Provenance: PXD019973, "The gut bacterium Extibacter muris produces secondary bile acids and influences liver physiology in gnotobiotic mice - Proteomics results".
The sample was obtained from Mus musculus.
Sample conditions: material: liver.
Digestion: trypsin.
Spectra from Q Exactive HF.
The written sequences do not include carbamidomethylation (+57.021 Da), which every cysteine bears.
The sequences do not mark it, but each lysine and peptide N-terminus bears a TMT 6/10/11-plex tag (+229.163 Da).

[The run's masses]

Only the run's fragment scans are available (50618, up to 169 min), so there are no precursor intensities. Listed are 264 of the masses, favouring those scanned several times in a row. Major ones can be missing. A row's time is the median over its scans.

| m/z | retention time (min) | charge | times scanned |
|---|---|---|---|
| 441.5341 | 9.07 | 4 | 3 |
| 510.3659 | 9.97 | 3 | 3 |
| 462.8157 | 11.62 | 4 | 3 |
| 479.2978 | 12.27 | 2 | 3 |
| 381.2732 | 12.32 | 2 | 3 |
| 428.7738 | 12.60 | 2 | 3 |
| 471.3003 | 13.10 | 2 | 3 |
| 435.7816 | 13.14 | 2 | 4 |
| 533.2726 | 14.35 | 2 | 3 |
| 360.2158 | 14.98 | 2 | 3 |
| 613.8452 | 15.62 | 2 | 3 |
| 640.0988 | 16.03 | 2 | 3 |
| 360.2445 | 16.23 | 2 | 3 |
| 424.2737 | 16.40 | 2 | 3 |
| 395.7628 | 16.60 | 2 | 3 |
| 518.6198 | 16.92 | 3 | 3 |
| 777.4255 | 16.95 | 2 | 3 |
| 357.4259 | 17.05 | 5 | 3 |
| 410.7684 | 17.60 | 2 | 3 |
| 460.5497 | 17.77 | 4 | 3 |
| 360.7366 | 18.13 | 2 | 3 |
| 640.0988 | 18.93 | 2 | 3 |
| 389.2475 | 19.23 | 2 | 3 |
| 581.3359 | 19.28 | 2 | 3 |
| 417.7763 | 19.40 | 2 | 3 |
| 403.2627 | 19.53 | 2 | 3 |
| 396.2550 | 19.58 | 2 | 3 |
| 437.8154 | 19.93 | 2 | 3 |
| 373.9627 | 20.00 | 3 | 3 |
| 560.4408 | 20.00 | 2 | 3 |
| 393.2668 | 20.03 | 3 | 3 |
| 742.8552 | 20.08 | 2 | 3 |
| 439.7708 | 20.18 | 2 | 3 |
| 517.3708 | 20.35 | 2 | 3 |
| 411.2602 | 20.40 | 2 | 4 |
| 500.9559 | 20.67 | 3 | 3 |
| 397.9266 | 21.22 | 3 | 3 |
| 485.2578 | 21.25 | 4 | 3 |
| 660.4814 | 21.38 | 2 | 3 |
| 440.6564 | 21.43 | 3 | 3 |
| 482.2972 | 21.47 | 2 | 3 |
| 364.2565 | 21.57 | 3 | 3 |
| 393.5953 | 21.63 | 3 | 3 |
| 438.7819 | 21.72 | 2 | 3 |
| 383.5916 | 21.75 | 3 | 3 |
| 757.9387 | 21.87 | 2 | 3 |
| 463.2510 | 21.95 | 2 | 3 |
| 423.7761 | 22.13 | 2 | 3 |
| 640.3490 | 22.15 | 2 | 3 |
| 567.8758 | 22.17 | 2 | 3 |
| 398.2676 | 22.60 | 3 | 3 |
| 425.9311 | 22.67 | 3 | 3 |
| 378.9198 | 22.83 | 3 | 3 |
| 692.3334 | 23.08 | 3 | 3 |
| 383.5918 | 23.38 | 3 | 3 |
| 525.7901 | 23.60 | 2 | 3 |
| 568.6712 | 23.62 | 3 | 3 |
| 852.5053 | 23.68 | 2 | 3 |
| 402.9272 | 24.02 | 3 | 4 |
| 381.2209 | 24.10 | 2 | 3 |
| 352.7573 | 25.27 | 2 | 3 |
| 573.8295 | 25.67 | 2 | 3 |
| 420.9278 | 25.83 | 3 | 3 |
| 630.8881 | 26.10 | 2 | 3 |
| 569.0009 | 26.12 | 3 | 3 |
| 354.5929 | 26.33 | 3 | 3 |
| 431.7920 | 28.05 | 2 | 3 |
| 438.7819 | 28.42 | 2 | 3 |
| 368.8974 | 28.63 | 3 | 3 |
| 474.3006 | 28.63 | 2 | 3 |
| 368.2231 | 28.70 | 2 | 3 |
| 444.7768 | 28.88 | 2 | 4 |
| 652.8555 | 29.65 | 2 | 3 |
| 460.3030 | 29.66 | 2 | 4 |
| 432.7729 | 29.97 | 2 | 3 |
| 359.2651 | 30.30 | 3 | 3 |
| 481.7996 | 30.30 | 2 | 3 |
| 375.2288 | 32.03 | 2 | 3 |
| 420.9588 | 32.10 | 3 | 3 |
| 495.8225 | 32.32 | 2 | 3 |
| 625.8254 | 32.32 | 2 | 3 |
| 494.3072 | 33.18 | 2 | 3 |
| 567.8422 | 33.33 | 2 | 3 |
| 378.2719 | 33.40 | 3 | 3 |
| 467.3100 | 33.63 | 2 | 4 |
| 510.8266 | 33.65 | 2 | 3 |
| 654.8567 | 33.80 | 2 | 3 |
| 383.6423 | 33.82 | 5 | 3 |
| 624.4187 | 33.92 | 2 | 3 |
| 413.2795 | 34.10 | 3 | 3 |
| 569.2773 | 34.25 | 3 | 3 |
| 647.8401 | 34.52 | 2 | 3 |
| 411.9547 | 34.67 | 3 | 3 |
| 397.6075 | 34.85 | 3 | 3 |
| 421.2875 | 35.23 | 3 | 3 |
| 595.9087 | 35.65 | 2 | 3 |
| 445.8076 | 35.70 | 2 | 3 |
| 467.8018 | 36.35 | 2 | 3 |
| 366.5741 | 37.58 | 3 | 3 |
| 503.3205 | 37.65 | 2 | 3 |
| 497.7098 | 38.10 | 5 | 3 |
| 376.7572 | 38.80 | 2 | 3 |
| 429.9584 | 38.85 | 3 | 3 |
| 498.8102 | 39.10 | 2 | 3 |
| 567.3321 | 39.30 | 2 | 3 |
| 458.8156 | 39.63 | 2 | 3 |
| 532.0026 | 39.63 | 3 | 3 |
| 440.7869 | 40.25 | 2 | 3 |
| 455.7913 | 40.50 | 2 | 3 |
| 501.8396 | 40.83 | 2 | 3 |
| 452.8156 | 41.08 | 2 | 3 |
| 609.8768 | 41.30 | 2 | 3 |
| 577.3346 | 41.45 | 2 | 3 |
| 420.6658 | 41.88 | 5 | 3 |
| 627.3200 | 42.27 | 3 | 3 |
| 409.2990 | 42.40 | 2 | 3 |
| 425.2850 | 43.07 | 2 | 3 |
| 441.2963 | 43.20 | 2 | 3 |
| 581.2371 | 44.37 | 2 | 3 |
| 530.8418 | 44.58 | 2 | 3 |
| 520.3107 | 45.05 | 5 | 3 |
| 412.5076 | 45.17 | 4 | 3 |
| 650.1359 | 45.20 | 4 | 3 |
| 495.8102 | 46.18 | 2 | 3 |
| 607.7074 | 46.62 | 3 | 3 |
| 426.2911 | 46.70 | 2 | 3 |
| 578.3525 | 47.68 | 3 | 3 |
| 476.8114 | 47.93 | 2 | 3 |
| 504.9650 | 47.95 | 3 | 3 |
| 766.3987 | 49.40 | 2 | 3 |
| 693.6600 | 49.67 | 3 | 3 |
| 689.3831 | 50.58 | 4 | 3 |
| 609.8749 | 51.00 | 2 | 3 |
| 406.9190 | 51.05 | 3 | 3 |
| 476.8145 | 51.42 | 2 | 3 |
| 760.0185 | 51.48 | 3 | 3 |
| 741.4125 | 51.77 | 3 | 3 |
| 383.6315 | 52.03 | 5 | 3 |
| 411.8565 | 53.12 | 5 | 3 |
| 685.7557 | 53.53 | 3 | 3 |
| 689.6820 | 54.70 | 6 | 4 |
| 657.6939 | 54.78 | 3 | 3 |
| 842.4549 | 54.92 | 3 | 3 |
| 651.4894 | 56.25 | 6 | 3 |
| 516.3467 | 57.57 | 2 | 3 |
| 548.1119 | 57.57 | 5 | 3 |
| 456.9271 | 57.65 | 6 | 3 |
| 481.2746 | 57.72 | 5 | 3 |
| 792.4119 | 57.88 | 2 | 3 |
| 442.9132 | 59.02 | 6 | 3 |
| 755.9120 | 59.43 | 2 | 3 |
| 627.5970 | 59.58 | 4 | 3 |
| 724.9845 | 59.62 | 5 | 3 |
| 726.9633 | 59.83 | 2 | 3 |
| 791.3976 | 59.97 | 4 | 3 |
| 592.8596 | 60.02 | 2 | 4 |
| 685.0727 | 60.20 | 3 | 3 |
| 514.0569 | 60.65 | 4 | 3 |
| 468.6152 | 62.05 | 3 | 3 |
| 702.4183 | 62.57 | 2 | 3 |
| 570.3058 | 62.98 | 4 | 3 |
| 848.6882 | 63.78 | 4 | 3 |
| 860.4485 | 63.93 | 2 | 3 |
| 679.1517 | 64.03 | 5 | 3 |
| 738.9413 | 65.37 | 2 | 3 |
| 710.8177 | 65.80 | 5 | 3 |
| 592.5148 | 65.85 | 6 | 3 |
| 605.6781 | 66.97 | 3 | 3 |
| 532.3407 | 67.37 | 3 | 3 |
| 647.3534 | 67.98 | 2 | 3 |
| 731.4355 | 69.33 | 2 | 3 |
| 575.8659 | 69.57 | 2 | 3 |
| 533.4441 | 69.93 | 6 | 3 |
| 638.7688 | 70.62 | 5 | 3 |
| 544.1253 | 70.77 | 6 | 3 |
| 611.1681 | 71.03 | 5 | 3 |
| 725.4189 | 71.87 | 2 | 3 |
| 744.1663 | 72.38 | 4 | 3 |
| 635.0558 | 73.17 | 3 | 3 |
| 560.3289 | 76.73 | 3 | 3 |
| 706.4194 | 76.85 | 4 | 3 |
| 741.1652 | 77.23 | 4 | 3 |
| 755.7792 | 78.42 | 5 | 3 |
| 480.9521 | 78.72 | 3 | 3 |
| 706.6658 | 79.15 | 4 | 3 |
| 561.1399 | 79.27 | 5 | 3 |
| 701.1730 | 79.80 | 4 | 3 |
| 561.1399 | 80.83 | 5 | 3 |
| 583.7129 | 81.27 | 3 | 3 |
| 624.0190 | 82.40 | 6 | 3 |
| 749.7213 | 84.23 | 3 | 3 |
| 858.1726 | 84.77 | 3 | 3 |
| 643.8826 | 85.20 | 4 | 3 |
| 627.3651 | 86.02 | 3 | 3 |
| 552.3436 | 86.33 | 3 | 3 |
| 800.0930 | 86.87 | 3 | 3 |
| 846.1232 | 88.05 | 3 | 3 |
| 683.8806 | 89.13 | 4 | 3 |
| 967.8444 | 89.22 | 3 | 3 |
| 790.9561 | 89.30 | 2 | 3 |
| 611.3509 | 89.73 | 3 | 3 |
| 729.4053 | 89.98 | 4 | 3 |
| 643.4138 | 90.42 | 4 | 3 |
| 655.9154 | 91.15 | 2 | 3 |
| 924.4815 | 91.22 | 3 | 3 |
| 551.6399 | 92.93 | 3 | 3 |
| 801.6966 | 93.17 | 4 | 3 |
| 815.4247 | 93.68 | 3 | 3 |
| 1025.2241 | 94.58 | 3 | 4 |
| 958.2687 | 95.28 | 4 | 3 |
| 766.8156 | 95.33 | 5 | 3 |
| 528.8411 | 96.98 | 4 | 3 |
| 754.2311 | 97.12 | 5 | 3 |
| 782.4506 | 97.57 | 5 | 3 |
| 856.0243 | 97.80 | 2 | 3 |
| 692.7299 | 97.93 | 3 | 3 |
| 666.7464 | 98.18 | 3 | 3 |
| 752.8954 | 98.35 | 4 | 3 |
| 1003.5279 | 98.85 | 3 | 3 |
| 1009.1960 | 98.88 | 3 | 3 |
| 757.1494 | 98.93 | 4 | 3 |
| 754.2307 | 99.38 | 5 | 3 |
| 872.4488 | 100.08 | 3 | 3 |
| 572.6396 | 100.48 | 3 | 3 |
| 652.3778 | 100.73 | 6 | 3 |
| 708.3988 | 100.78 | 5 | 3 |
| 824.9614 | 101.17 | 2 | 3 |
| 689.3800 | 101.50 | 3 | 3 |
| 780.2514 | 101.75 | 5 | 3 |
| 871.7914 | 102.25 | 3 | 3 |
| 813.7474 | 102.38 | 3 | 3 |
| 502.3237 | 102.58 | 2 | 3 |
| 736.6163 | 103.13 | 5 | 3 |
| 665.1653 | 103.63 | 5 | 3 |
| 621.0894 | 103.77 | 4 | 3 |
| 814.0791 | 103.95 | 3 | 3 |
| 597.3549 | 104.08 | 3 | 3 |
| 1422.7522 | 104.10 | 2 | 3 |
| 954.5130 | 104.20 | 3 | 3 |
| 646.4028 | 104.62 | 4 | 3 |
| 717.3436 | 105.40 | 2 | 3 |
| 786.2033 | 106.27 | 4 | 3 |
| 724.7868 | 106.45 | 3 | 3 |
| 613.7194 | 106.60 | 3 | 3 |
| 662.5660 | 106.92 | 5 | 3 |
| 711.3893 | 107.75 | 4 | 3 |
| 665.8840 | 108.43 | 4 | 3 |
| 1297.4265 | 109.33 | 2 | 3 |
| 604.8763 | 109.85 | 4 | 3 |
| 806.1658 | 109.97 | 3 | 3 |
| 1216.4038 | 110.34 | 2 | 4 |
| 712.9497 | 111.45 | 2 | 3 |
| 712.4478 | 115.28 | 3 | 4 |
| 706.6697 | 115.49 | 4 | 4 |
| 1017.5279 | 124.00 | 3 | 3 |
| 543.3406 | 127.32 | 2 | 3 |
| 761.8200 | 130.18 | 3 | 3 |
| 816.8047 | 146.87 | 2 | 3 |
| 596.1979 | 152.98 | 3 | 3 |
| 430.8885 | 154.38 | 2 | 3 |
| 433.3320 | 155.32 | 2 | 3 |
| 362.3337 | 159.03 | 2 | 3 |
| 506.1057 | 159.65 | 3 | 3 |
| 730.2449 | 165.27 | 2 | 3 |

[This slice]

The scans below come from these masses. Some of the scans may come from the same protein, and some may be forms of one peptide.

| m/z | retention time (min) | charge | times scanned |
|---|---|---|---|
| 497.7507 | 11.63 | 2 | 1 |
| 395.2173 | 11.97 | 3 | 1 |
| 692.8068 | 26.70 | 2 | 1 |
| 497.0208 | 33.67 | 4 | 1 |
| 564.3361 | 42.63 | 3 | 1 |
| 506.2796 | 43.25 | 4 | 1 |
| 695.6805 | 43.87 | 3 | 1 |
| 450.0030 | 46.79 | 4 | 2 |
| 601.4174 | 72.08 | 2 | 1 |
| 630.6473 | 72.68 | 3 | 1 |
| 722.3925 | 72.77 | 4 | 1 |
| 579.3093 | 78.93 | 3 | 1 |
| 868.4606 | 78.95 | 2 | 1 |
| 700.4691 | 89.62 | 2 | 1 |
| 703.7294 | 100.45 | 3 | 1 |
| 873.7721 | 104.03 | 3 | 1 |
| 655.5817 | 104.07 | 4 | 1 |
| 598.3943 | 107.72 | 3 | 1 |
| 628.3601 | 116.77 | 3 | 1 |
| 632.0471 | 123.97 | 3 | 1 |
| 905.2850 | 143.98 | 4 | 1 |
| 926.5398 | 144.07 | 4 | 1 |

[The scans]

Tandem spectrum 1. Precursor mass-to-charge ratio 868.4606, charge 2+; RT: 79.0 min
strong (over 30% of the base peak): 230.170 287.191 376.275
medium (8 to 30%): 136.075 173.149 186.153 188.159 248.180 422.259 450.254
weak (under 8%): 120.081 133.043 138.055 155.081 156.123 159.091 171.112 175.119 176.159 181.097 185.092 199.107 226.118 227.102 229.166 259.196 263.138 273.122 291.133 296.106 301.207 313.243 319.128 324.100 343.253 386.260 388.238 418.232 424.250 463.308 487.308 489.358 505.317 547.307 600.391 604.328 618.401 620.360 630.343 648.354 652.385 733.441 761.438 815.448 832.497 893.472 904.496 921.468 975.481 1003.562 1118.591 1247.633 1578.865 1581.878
Peptide candidates:
1) GYPTICYFEK: 0.99
Source protein: Protein disulfide-isomerase A5 (Pdia5, Q921X9)
Fragment annotation:
376.275: y1
505.317: y2
652.385: y3
815.448: y4
975.481: y5
287.191: b1
450.254: b2
547.307: b3
648.354: b4
761.438: b5
921.468: b6
487.308: y2-H2O
630.343: b4-H2O
259.196: a1
422.259: a2
620.360: a4
733.441: a5
893.472: a6
120.081: imm F
133.043: imm C(cam)
136.075: imm Y
230.170: intact tag

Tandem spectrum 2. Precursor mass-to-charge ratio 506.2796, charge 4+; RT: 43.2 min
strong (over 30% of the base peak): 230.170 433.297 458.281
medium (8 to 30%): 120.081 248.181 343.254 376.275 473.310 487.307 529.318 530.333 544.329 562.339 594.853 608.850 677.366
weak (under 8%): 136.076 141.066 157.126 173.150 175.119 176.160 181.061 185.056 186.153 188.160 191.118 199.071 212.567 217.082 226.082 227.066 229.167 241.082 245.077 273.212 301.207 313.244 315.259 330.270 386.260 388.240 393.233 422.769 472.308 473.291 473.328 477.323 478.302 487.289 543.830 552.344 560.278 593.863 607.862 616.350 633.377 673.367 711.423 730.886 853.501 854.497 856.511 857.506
Peptide candidates:
1) IDASKNEEDEGK: 0.99
Source protein: a variant or close relative of Heterogeneous nuclear ribonucleoprotein D0 (Hnrnpd, Q60668)
Fragment annotation:
376.275: y1
433.297: y2
562.339: y3
677.366: y4
343.254: b1
458.281: b2
529.318: b3
616.350: b4
487.307: b5 2+
544.329: b6 2+
608.850: b7 2+
673.367: b8 2+
730.886: b9 2+
478.302: b5-H2O 2+
315.259: a1
217.082: ED-CO internal
227.066: ED-H2O internal
245.077: ED internal
472.308: KN internal
230.170: intact tag

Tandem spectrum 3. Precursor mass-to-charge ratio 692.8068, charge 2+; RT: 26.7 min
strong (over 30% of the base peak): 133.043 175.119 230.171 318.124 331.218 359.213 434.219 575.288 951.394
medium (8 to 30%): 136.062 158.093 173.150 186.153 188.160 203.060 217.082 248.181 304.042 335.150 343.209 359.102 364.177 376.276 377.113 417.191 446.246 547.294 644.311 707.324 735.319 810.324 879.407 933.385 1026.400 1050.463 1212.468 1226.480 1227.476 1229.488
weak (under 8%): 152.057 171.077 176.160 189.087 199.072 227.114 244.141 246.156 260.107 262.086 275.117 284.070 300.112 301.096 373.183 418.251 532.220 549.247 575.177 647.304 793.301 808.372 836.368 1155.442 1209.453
Peptide candidates:
1) ESECTDVCR: 0.99
Source protein: Solute carrier organic anion transporter family member 1A1 (Slco1a1, Q9QXZ6)
Fragment annotation:
175.119: y1
335.150: y2
434.219: y3
549.247: y4
810.324: y6
1026.400: y8
359.213: b1
446.246: b2
575.288: b3
735.319: b4
836.368: b5
951.394: b6
1050.463: b7
158.093: y1-NH3
318.124: y2-NH3
417.191: y3-NH3
532.220: y4-NH3
793.301: y6-NH3
933.385: b6-H2O
331.218: a1
418.251: a2
547.294: a3
707.324: a4
808.372: a5
189.087: SE-CO internal
199.072: SE-H2O internal
217.082: SE internal
260.107: VC internal
262.086: CT internal
359.102: SEC-H2O internal
377.113: SEC internal
133.043: imm C(cam)
230.171: intact tag

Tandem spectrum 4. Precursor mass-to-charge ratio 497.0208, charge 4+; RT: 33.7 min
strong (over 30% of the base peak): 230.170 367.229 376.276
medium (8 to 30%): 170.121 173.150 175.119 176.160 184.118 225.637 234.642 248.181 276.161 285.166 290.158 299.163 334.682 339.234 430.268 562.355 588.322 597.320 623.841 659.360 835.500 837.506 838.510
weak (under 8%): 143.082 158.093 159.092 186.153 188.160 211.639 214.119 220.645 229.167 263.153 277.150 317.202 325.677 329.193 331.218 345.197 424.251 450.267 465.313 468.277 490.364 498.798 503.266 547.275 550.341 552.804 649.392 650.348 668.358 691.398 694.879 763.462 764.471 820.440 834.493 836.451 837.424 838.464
Peptide candidates:
1) HTEAAAAQREEWK: 0.99
Source protein: Heterogeneous nuclear ribonucleoprotein D0 (Hnrnpd, Q60668)
Fragment annotation:
376.276: y1
562.355: y2
691.398: y3
820.440: y4
552.804: y6 2+
588.322: y7 2+
623.841: y8 2+
659.360: y9 2+
694.879: y10 2+
367.229: b1
184.118: b1 2+
468.277: b2
234.642: b2 2+
597.320: b3
299.163: b3 2+
668.358: b4
334.682: b4 2+
450.267: b2-H2O
225.637: b2-H2O 2+
290.158: b3-H2O 2+
650.348: b4-H2O
325.677: b4-H2O 2+
339.234: a1
143.082: AA internal
214.119: AAA internal
285.166: QR internal
159.092: imm W
230.170: intact tag

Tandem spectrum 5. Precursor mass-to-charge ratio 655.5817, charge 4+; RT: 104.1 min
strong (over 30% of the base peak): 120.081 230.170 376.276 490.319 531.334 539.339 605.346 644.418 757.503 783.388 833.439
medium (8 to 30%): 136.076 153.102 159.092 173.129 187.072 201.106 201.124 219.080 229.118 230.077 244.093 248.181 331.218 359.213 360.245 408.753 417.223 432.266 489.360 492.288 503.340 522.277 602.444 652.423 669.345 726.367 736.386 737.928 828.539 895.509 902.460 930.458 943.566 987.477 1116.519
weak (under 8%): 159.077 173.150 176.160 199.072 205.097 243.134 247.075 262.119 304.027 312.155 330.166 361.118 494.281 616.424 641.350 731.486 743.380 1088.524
Peptide candidates:
1) EYFGGFGEVESIELPMDNK: 0.99
Source protein: Heterogeneous nuclear ribonucleoprotein D0 (Hnrnpd, Q60668)
Fragment annotation:
376.276: y1
490.319: y2
605.346: y3
736.386: y4
833.439: y5
417.223: y5 2+
359.213: b1
522.277: b2
669.345: b3
726.367: b4
783.388: b5
930.458: b6
987.477: b7
1116.519: b8
331.218: a1
494.281: a2
641.350: a3
902.460: a6
1088.524: a8
262.119: FGG internal
312.155: ESI-H2O internal
330.166: ESI internal
361.118: MDN internal
120.081: imm F
136.076: imm Y
230.170: intact tag

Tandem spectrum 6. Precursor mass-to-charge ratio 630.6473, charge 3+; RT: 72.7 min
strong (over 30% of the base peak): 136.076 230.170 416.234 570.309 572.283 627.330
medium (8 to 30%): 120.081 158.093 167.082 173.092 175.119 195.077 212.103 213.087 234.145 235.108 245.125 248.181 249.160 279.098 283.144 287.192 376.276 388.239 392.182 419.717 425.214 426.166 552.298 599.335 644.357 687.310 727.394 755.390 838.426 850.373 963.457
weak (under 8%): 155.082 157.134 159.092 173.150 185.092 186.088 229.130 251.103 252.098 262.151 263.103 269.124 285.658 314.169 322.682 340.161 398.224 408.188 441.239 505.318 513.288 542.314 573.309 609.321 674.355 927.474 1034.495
Peptide candidates:
1) GEPGGQTALYDFYSR: 0.99
Source protein: Phenazine biosynthesis-like domain-containing protein 2 (Pbld2, Q9CXN7)
Fragment annotation:
175.119: y1
262.151: y2
425.214: y3
572.283: y4
687.310: y5
850.373: y6
963.457: y7
1034.495: y8
287.192: b1
416.234: b2
513.288: b3
570.309: b4
627.330: b5
755.390: b6
927.474: b8
158.093: y1-NH3
245.125: y2-NH3
408.188: y3-NH3
398.224: b2-H2O
552.298: b4-H2O
609.321: b5-H2O
838.426: b7-H2O
388.239: a2
542.314: a4
599.335: a5
727.394: a6
155.082: PG internal
173.092: TA internal
186.088: GQ internal
212.103: PGG internal
235.108: DF-CO internal
251.103: YS internal
263.103: DF internal
279.098: YD internal
340.161: PGGQ internal
392.182: LYD internal
426.166: YDF internal
120.081: imm F
136.076: imm Y
230.170: intact tag

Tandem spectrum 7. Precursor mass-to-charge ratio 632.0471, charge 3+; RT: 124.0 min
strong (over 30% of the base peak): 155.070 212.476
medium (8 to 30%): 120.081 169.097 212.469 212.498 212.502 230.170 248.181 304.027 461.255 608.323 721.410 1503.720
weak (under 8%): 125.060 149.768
Peptide candidates:
1) GSSFLPAVFILILMR selected as M+1: 0.60
Source protein: Solute carrier organic anion transporter family member 1A1 (Slco1a1, Q9QXZ6), if the peptide is right
Fragment annotation:
461.255: b3
608.323: b4
721.410: b5
120.081: imm F
230.170: intact tag

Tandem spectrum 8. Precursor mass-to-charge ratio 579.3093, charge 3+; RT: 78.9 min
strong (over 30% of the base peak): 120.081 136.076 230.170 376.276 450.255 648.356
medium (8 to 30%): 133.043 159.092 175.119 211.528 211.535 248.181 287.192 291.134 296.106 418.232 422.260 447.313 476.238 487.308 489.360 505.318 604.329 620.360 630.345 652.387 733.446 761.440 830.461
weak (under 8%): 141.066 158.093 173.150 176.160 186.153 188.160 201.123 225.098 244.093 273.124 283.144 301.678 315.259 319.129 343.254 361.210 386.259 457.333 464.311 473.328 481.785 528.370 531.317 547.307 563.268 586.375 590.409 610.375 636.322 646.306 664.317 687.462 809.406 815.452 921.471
The same neutral mass as scan 1, in a different charge state and at about the same time. Recurring here: scan 1's b3, b4, b5, b6, y1, y2, y3 and y4.
Peptide candidates:
1) GYPTICYFEK: 0.99
Source protein: Protein disulfide-isomerase A5 (Pdia5, Q921X9)
Fragment annotation:
376.276: y1
505.318: y2
652.387: y3
815.452: y4
287.192: b1
450.255: b2
547.307: b3
648.356: b4
761.440: b5
921.471: b6
487.308: y2-H2O
630.345: b4-H2O
422.260: a2
620.360: a4
733.446: a5
120.081: imm F
133.043: imm C(cam)
136.076: imm Y
230.170: intact tag

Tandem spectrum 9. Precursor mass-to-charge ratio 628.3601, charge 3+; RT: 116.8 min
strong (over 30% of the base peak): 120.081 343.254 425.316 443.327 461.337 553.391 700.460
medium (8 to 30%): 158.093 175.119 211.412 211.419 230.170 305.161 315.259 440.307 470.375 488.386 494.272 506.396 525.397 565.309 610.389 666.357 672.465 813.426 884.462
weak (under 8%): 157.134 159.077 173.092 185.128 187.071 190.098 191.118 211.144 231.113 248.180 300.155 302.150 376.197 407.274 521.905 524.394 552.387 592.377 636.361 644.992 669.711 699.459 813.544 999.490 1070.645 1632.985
Peptide candidates:
1) LPIFIADAFTATAFR: 0.99
Source protein: Phenazine biosynthesis-like domain-containing protein 2 (Pbld2, Q9CXN7) (or a close relative)
Fragment annotation:
175.119: y1
494.272: y4
565.309: y5
666.357: y6
813.426: y7
884.462: y8
999.490: y9
343.254: b1
440.307: b2
553.391: b3
700.460: b4
813.544: b5
1070.645: b8
158.093: y1-NH3
305.161: y2-NH3
376.197: y3-NH3
315.259: a1
525.397: a3
672.465: a4
157.134: IA-CO internal
159.077: AD-CO internal
173.092: TA internal
185.128: IA internal
187.071: AD internal
211.144: PI internal
300.155: IAD internal
120.081: imm F
230.170: intact tag

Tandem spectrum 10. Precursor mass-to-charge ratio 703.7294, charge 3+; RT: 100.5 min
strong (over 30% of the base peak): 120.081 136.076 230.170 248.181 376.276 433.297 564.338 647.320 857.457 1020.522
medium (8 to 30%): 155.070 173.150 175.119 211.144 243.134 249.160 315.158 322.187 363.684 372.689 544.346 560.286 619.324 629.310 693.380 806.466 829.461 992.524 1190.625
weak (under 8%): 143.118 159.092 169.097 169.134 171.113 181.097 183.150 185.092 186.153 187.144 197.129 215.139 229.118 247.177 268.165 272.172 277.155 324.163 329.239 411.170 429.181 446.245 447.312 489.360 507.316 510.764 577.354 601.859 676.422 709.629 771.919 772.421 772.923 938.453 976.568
Peptide candidates:
1) SENSPLYIGILEMGK: 0.99
Source protein: Solute carrier organic anion transporter family member 1A1 (Slco1a1, Q9QXZ6)
Fragment annotation:
376.276: y1
433.297: y2
564.338: y3
693.380: y4
806.466: y5
976.568: y7
446.245: b2
560.286: b3
647.320: b4
857.457: b6
1020.522: b7
1190.625: b9
629.310: b4-H2O
619.324: a4
829.461: a6
992.524: a7
143.118: IG-CO internal
171.113: IG internal
183.150: PL-CO internal
185.092: SP internal
211.144: PL internal
215.139: LE-CO internal
243.134: LE internal
249.160: LY-CO internal
277.155: LY internal
136.076: imm Y
230.170: intact tag

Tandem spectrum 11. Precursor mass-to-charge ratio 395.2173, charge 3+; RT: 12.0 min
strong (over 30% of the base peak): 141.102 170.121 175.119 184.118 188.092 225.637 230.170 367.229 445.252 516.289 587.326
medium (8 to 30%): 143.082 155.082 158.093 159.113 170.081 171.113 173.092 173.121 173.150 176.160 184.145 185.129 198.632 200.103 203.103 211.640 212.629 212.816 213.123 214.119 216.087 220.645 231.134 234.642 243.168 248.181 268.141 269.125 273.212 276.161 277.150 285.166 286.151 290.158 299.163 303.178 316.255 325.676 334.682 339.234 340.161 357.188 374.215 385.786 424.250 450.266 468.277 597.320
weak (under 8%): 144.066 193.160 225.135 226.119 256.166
Against scan 4, the neutral mass is about 801.42 Da lighter. The peaks in common include scan 4's b1, b1 2+, b2, b2 2+, b3, b3 2+ and b4 2+.
Peptide candidates:
1) HTEAAAAQR: 0.99
Source protein: Heterogeneous nuclear ribonucleoprotein D0 (Hnrnpd, Q60668)
Fragment annotation:
175.119: y1
303.178: y2
374.215: y3
445.252: y4
516.289: y5
587.326: y6
367.229: b1
184.118: b1 2+
468.277: b2
234.642: b2 2+
597.320: b3
299.163: b3 2+
334.682: b4 2+
158.093: y1-NH3
285.166: y2-H2O
286.151: y2-NH3
357.188: y3-NH3
450.266: b2-H2O
225.637: b2-H2O 2+
290.158: b3-H2O 2+
325.676: b4-H2O 2+
339.234: a1
143.082: AA internal
200.103: AQ internal
214.119: AAA internal
230.170: intact tag

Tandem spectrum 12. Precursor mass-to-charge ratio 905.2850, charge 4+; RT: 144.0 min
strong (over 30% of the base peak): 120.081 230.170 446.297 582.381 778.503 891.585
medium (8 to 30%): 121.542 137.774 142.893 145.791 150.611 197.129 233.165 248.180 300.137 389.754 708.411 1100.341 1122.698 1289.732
Peptide candidates:
1) VGPVPVLVMSLLFIAAVFMLHIWGKYTR selected as M+2: 0.60
Source protein: Protein transport protein Sec61 subunit beta (Sec61b, Q9CQS8), if the peptide is right
Fragment annotation:
1289.732: y8
582.381: b4
778.503: b6
891.585: b7
197.129: PV internal
120.081: imm F
230.170: intact tag

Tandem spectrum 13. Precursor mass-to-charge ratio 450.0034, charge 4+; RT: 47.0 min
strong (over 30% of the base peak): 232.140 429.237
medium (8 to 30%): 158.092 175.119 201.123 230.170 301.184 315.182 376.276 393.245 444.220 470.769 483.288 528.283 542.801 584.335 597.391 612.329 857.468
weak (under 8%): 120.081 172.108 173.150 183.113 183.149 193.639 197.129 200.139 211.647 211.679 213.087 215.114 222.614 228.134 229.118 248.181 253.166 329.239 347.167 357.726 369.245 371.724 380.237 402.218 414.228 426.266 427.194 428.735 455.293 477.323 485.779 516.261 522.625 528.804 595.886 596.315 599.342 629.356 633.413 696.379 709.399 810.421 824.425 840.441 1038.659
Peptide candidates:
1) RGGELDINLRPDGR: 0.99
Source protein: Phenazine biosynthesis-like domain-containing protein 2 (Pbld2, Q9CXN7)
Fragment annotation:
175.119: y1
232.140: y2
347.167: y3
444.220: y4
222.614: y4 2+
414.228: y7 2+
470.769: y8 2+
528.283: y9 2+
193.639: b1 2+
629.356: b4
315.182: b4 2+
371.724: b5 2+
857.468: b6
429.237: b6 2+
485.779: b7 2+
542.801: b8 2+
599.342: b9 2+
522.625: b12 3+
158.092: y1-NH3
215.114: y2-NH3
427.194: y4-NH3
696.379: y6-NH3
810.421: y7-NH3
426.266: b2-NH3
483.288: b3-NH3
612.329: b4-NH3
840.441: b6-NH3
200.139: IN-CO internal
201.123: LD-CO internal
213.087: PD internal
228.134: IN internal
229.118: LD internal
230.170: intact tag

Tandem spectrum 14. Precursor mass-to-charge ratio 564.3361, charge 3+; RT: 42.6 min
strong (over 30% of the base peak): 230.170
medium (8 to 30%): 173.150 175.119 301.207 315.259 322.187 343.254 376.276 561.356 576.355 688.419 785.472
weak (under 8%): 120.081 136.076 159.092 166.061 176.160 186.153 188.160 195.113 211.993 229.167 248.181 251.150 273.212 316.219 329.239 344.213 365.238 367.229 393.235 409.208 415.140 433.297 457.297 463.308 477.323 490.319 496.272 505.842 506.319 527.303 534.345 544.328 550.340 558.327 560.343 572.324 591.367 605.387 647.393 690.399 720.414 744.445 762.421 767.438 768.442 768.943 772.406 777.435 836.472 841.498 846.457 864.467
Peptide candidates:
1) NLDKADAEK: 0.90
Source protein: Glucokinase regulatory protein (Gckr, Q91X44)
Fragment annotation:
376.276: y1
576.355: y3
762.421: y5
560.343: y6 2+
344.213: b1
457.297: b2
572.324: b3
558.327: b6 2+
316.219: a1
544.328: a3
230.170: intact tag

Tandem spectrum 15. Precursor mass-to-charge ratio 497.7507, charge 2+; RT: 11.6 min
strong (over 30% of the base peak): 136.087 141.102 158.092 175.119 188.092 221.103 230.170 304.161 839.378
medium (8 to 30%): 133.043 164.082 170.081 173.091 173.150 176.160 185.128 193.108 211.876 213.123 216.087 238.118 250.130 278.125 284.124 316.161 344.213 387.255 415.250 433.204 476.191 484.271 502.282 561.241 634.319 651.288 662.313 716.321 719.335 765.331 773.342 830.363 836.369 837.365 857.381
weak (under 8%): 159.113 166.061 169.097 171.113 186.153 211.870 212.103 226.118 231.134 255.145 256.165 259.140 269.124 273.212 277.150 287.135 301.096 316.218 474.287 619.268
Peptide candidates:
1) NASCGTR: 0.99
Source protein: Protein transport protein Sec61 subunit beta (Sec61b, Q9CQS8)
Fragment annotation:
175.119: y1
651.288: y6
344.213: b1
415.250: b2
502.282: b3
662.313: b4
719.335: b5
158.092: y1-NH3
259.140: y2-NH3
316.161: y3-NH3
476.191: y4-NH3
484.271: b3-H2O
316.218: a1
387.255: a2
474.287: a3
634.319: a4
133.043: imm C(cam)
230.170: intact tag

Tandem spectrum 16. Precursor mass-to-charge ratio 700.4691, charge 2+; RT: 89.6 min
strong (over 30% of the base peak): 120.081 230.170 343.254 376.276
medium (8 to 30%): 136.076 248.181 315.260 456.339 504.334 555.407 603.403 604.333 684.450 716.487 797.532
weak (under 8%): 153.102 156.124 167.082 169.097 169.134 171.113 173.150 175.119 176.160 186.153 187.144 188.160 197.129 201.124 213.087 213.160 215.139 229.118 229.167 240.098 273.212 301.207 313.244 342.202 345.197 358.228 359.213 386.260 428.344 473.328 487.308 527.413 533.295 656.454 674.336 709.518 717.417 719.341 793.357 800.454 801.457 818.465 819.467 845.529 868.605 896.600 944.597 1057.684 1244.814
Peptide candidates:
1) LLVELVQK: 0.99
Source protein: DnaJ homolog subfamily C member 1 (Dnajc1, Q61712)
Fragment annotation:
376.276: y1
504.334: y2
603.403: y3
716.487: y4
845.529: y5
944.597: y6
1057.684: y7
343.254: b1
456.339: b2
555.407: b3
684.450: b4
797.532: b5
896.600: b6
487.308: y2-NH3
315.260: a1
428.344: a2
527.413: a3
656.454: a4
868.605: a6
342.202: LVE internal
230.170: intact tag

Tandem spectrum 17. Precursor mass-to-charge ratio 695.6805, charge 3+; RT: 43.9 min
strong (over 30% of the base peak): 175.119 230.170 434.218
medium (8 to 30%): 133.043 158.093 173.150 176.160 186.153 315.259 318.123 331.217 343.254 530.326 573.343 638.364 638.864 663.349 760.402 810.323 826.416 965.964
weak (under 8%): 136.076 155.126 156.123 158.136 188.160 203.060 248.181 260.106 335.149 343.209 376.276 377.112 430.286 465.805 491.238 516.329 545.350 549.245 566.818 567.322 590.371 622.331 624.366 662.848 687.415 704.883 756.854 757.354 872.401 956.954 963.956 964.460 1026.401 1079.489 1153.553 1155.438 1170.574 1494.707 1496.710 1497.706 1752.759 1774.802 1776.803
Relative to scan 3, this peptide measures about 700.42 Da heavier. The peaks in common include that scan's y1, y2, y3, y4, y6 and y8.
Peptide candidates:
1) LTEKESECTDVCR: 0.99
Source protein: Solute carrier organic anion transporter family member 1A1 (Slco1a1, Q9QXZ6)
Fragment annotation:
175.119: y1
335.149: y2
434.218: y3
549.245: y4
810.323: y6
1026.401: y8
1155.438: y9
756.854: y10 2+
343.254: b1
573.343: b3
465.805: b4 2+
530.326: b5 2+
638.364: b7 2+
826.416: b10 2+
158.093: y1-NH3
318.123: y2-NH3
315.259: a1
545.350: a3
260.106: VC internal
377.112: SEC internal
133.043: imm C(cam)
230.170: intact tag
638.864: b7 2+ M+1

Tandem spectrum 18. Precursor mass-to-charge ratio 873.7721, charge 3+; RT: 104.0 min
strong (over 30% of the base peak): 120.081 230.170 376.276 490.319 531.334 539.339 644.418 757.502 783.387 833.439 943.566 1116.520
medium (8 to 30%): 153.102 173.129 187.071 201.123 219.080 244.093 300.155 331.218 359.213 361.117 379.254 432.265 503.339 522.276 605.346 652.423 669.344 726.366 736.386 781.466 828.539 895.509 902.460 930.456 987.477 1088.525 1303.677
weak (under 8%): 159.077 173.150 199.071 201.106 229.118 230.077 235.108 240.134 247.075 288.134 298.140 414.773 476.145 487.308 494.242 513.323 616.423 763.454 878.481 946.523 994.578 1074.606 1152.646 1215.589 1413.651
The same neutral mass as scan 5, in a different charge state and at about the same time. Shared peaks include scan 5's b6, b7, b8, y1, y2, y3, y4 and y5.
Peptide candidates:
1) EYFGGFGEVESIELPMDNK: 0.99
Source protein: Heterogeneous nuclear ribonucleoprotein D0 (Hnrnpd, Q60668)
Fragment annotation:
376.276: y1
490.319: y2
605.346: y3
736.386: y4
833.439: y5
946.523: y6
359.213: b1
522.276: b2
669.344: b3
726.366: b4
783.387: b5
930.456: b6
987.477: b7
1116.520: b8
1215.589: b9
1413.651: b11-H2O
331.218: a1
902.460: a6
1088.525: a8
361.117: MDN internal
120.081: imm F
230.170: intact tag

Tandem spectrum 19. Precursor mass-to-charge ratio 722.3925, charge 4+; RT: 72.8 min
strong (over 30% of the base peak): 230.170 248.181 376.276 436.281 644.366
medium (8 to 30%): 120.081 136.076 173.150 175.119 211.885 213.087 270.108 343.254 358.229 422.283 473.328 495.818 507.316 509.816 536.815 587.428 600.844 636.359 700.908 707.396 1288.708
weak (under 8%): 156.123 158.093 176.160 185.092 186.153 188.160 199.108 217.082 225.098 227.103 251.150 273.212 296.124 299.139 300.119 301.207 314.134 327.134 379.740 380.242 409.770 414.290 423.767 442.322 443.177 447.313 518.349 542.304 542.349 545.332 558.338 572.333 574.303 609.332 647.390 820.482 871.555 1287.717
Peptide candidates:
1) KFHFPGDIHSPDTELAEMK: 0.99
Source protein: Solute carrier organic anion transporter family member 1A1 (Slco1a1, Q9QXZ6)
Fragment annotation:
376.276: y1
507.316: y2
636.359: y3
707.396: y4
820.482: y5
587.428: b1
871.555: b3
436.281: b3 2+
509.816: b4 2+
558.338: b5 2+
1287.717: b7
644.366: b7 2+
700.908: b8 2+
542.304: b10 3+
270.108: PGD internal
296.124: PDT-H2O internal
300.119: SPD internal
314.134: PDT internal
443.177: PDTE internal
120.081: imm F
230.170: intact tag

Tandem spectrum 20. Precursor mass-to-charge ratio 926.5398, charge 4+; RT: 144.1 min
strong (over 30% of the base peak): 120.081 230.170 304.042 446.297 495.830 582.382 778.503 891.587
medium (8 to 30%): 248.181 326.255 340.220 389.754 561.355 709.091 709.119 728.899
Peptide candidates:
1) VGPVPVLVMSLLFIAAVFMLHIWGKYTRS: 0.60
Source protein: Protein transport protein Sec61 subunit beta (Sec61b, Q9CQS8), if the peptide is right
Fragment annotation:
582.382: b4
778.503: b6
891.587: b7
120.081: imm F
230.170: intact tag

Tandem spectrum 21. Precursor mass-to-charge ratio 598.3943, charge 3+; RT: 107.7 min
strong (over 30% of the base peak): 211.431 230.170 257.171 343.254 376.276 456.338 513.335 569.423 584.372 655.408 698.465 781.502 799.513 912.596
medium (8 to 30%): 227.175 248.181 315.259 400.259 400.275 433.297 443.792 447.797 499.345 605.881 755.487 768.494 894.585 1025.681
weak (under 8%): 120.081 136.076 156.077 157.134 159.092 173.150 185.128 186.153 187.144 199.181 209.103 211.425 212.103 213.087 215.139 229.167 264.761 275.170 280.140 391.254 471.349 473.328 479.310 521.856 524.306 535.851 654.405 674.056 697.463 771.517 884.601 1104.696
Peptide candidates:
1) ILLETLLLAAHK: 0.99
Source protein: Glucokinase regulatory protein (Gckr, Q91X44)
Fragment annotation:
376.276: y1
513.335: y2
257.171: y2 2+
584.372: y3
655.408: y4
768.494: y5
343.254: b1
456.338: b2
569.423: b3
698.465: b4
799.513: b5
912.596: b6
1025.681: b7
781.502: b5-H2O
894.585: b6-H2O
315.259: a1
771.517: a5
884.601: a6
157.134: LA-CO internal
185.128: LA internal
187.144: TL-CO internal
199.181: LL-CO internal
209.103: AH internal
215.139: TL internal
227.175: LL internal
280.140: AAH internal
230.170: intact tag

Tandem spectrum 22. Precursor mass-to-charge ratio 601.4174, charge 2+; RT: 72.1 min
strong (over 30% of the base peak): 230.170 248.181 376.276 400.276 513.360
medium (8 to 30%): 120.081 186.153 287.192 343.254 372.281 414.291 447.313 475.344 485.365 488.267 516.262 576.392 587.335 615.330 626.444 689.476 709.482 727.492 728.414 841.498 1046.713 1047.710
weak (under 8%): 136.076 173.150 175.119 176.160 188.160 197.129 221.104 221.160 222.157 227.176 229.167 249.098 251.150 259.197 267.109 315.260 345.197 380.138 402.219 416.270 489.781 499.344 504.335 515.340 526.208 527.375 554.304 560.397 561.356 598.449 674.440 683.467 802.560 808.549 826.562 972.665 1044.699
Peptide candidates:
1) GLILTVK: 0.99
Source protein: Phenazine biosynthesis-like domain-containing protein 2 (Pbld2, Q9CXN7) (or a close relative)
Fragment annotation:
376.276: y1
475.344: y2
576.392: y3
689.476: y4
802.560: y5
287.192: b1
400.276: b2
513.360: b3
626.444: b4
727.492: b5
826.562: b6
709.482: b5-H2O
808.549: b6-H2O
259.197: a1
372.281: a2
485.365: a3
598.449: a4
227.176: LI internal
230.170: intact tag

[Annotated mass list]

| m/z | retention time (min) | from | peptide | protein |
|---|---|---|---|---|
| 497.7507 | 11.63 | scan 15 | NASCGTR | Sec61b |
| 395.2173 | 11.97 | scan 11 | HTEAAAAQR | Hnrnpd |
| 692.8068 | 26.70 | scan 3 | ESECTDVCR | Slco1a1 |
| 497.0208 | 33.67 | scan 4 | HTEAAAAQREEWK | Hnrnpd |
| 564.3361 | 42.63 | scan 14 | NLDKADAEK | Gckr |
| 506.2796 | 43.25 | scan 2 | IDASKNEEDEGK | a variant or close relative of Hnrnpd |
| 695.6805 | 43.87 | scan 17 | LTEKESECTDVCR | Slco1a1 |
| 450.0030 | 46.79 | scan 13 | RGGELDINLRPDGR | Pbld2 |
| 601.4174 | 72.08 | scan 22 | GLILTVK | Pbld2 (or a close relative) |
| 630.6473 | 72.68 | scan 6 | GEPGGQTALYDFYSR | Pbld2 |
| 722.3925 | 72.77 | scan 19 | KFHFPGDIHSPDTELAEMK | Slco1a1 |
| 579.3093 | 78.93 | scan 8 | GYPTICYFEK | Pdia5 |
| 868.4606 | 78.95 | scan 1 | GYPTICYFEK | Pdia5 |
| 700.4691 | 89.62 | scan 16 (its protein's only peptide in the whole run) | LLVELVQK | Dnajc1 (rests on one peptide) |
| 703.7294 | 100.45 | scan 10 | SENSPLYIGILEMGK | Slco1a1 |
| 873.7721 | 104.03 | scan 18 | EYFGGFGEVESIELPMDNK | Hnrnpd |
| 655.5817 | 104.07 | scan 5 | EYFGGFGEVESIELPMDNK | Hnrnpd |
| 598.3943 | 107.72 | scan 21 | ILLETLLLAAHK | Gckr |
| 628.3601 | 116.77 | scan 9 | LPIFIADAFTATAFR | Pbld2 (or a close relative) |
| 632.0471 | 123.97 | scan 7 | GSSFLPAVFILILMR selected as M+1 (uncertain) | Slco1a1, if the peptide is right |
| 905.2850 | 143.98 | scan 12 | VGPVPVLVMSLLFIAAVFMLHIWGKYTR selected as M+2 (uncertain) | Sec61b, if the peptide is right |
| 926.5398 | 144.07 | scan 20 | VGPVPVLVMSLLFIAAVFMLHIWGKYTRS (uncertain) | Sec61b, if the peptide is right |

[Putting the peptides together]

- Scans 2, 4, 5, 11 and 18: 4 peptides of Heterogeneous nuclear ribonucleoprotein D0 (Hnrnpd, Q60668) or of its close relatives.
- Scans 3, 10, 17 and 19: 4 peptides of Solute carrier organic anion transporter family member 1A1 (Slco1a1, Q9QXZ6). These scans cover residues 189-203 and 625-656 of its 670 residues. Scan 7 may belong here too.
- Scans 6, 9, 13 and 22: 4 peptides of Phenazine biosynthesis-like domain-containing protein 2 (Pbld2, Q9CXN7). These scans cover residues 3-17, 195-216 and 258-271 of its 288 residues. 2 of the peptides could also come from a close relative.
- Scans 14 and 21: 2 peptides of Glucokinase regulatory protein (Gckr, Q91X44). These scans cover residues 40-48 and 268-279 of its 623 residues.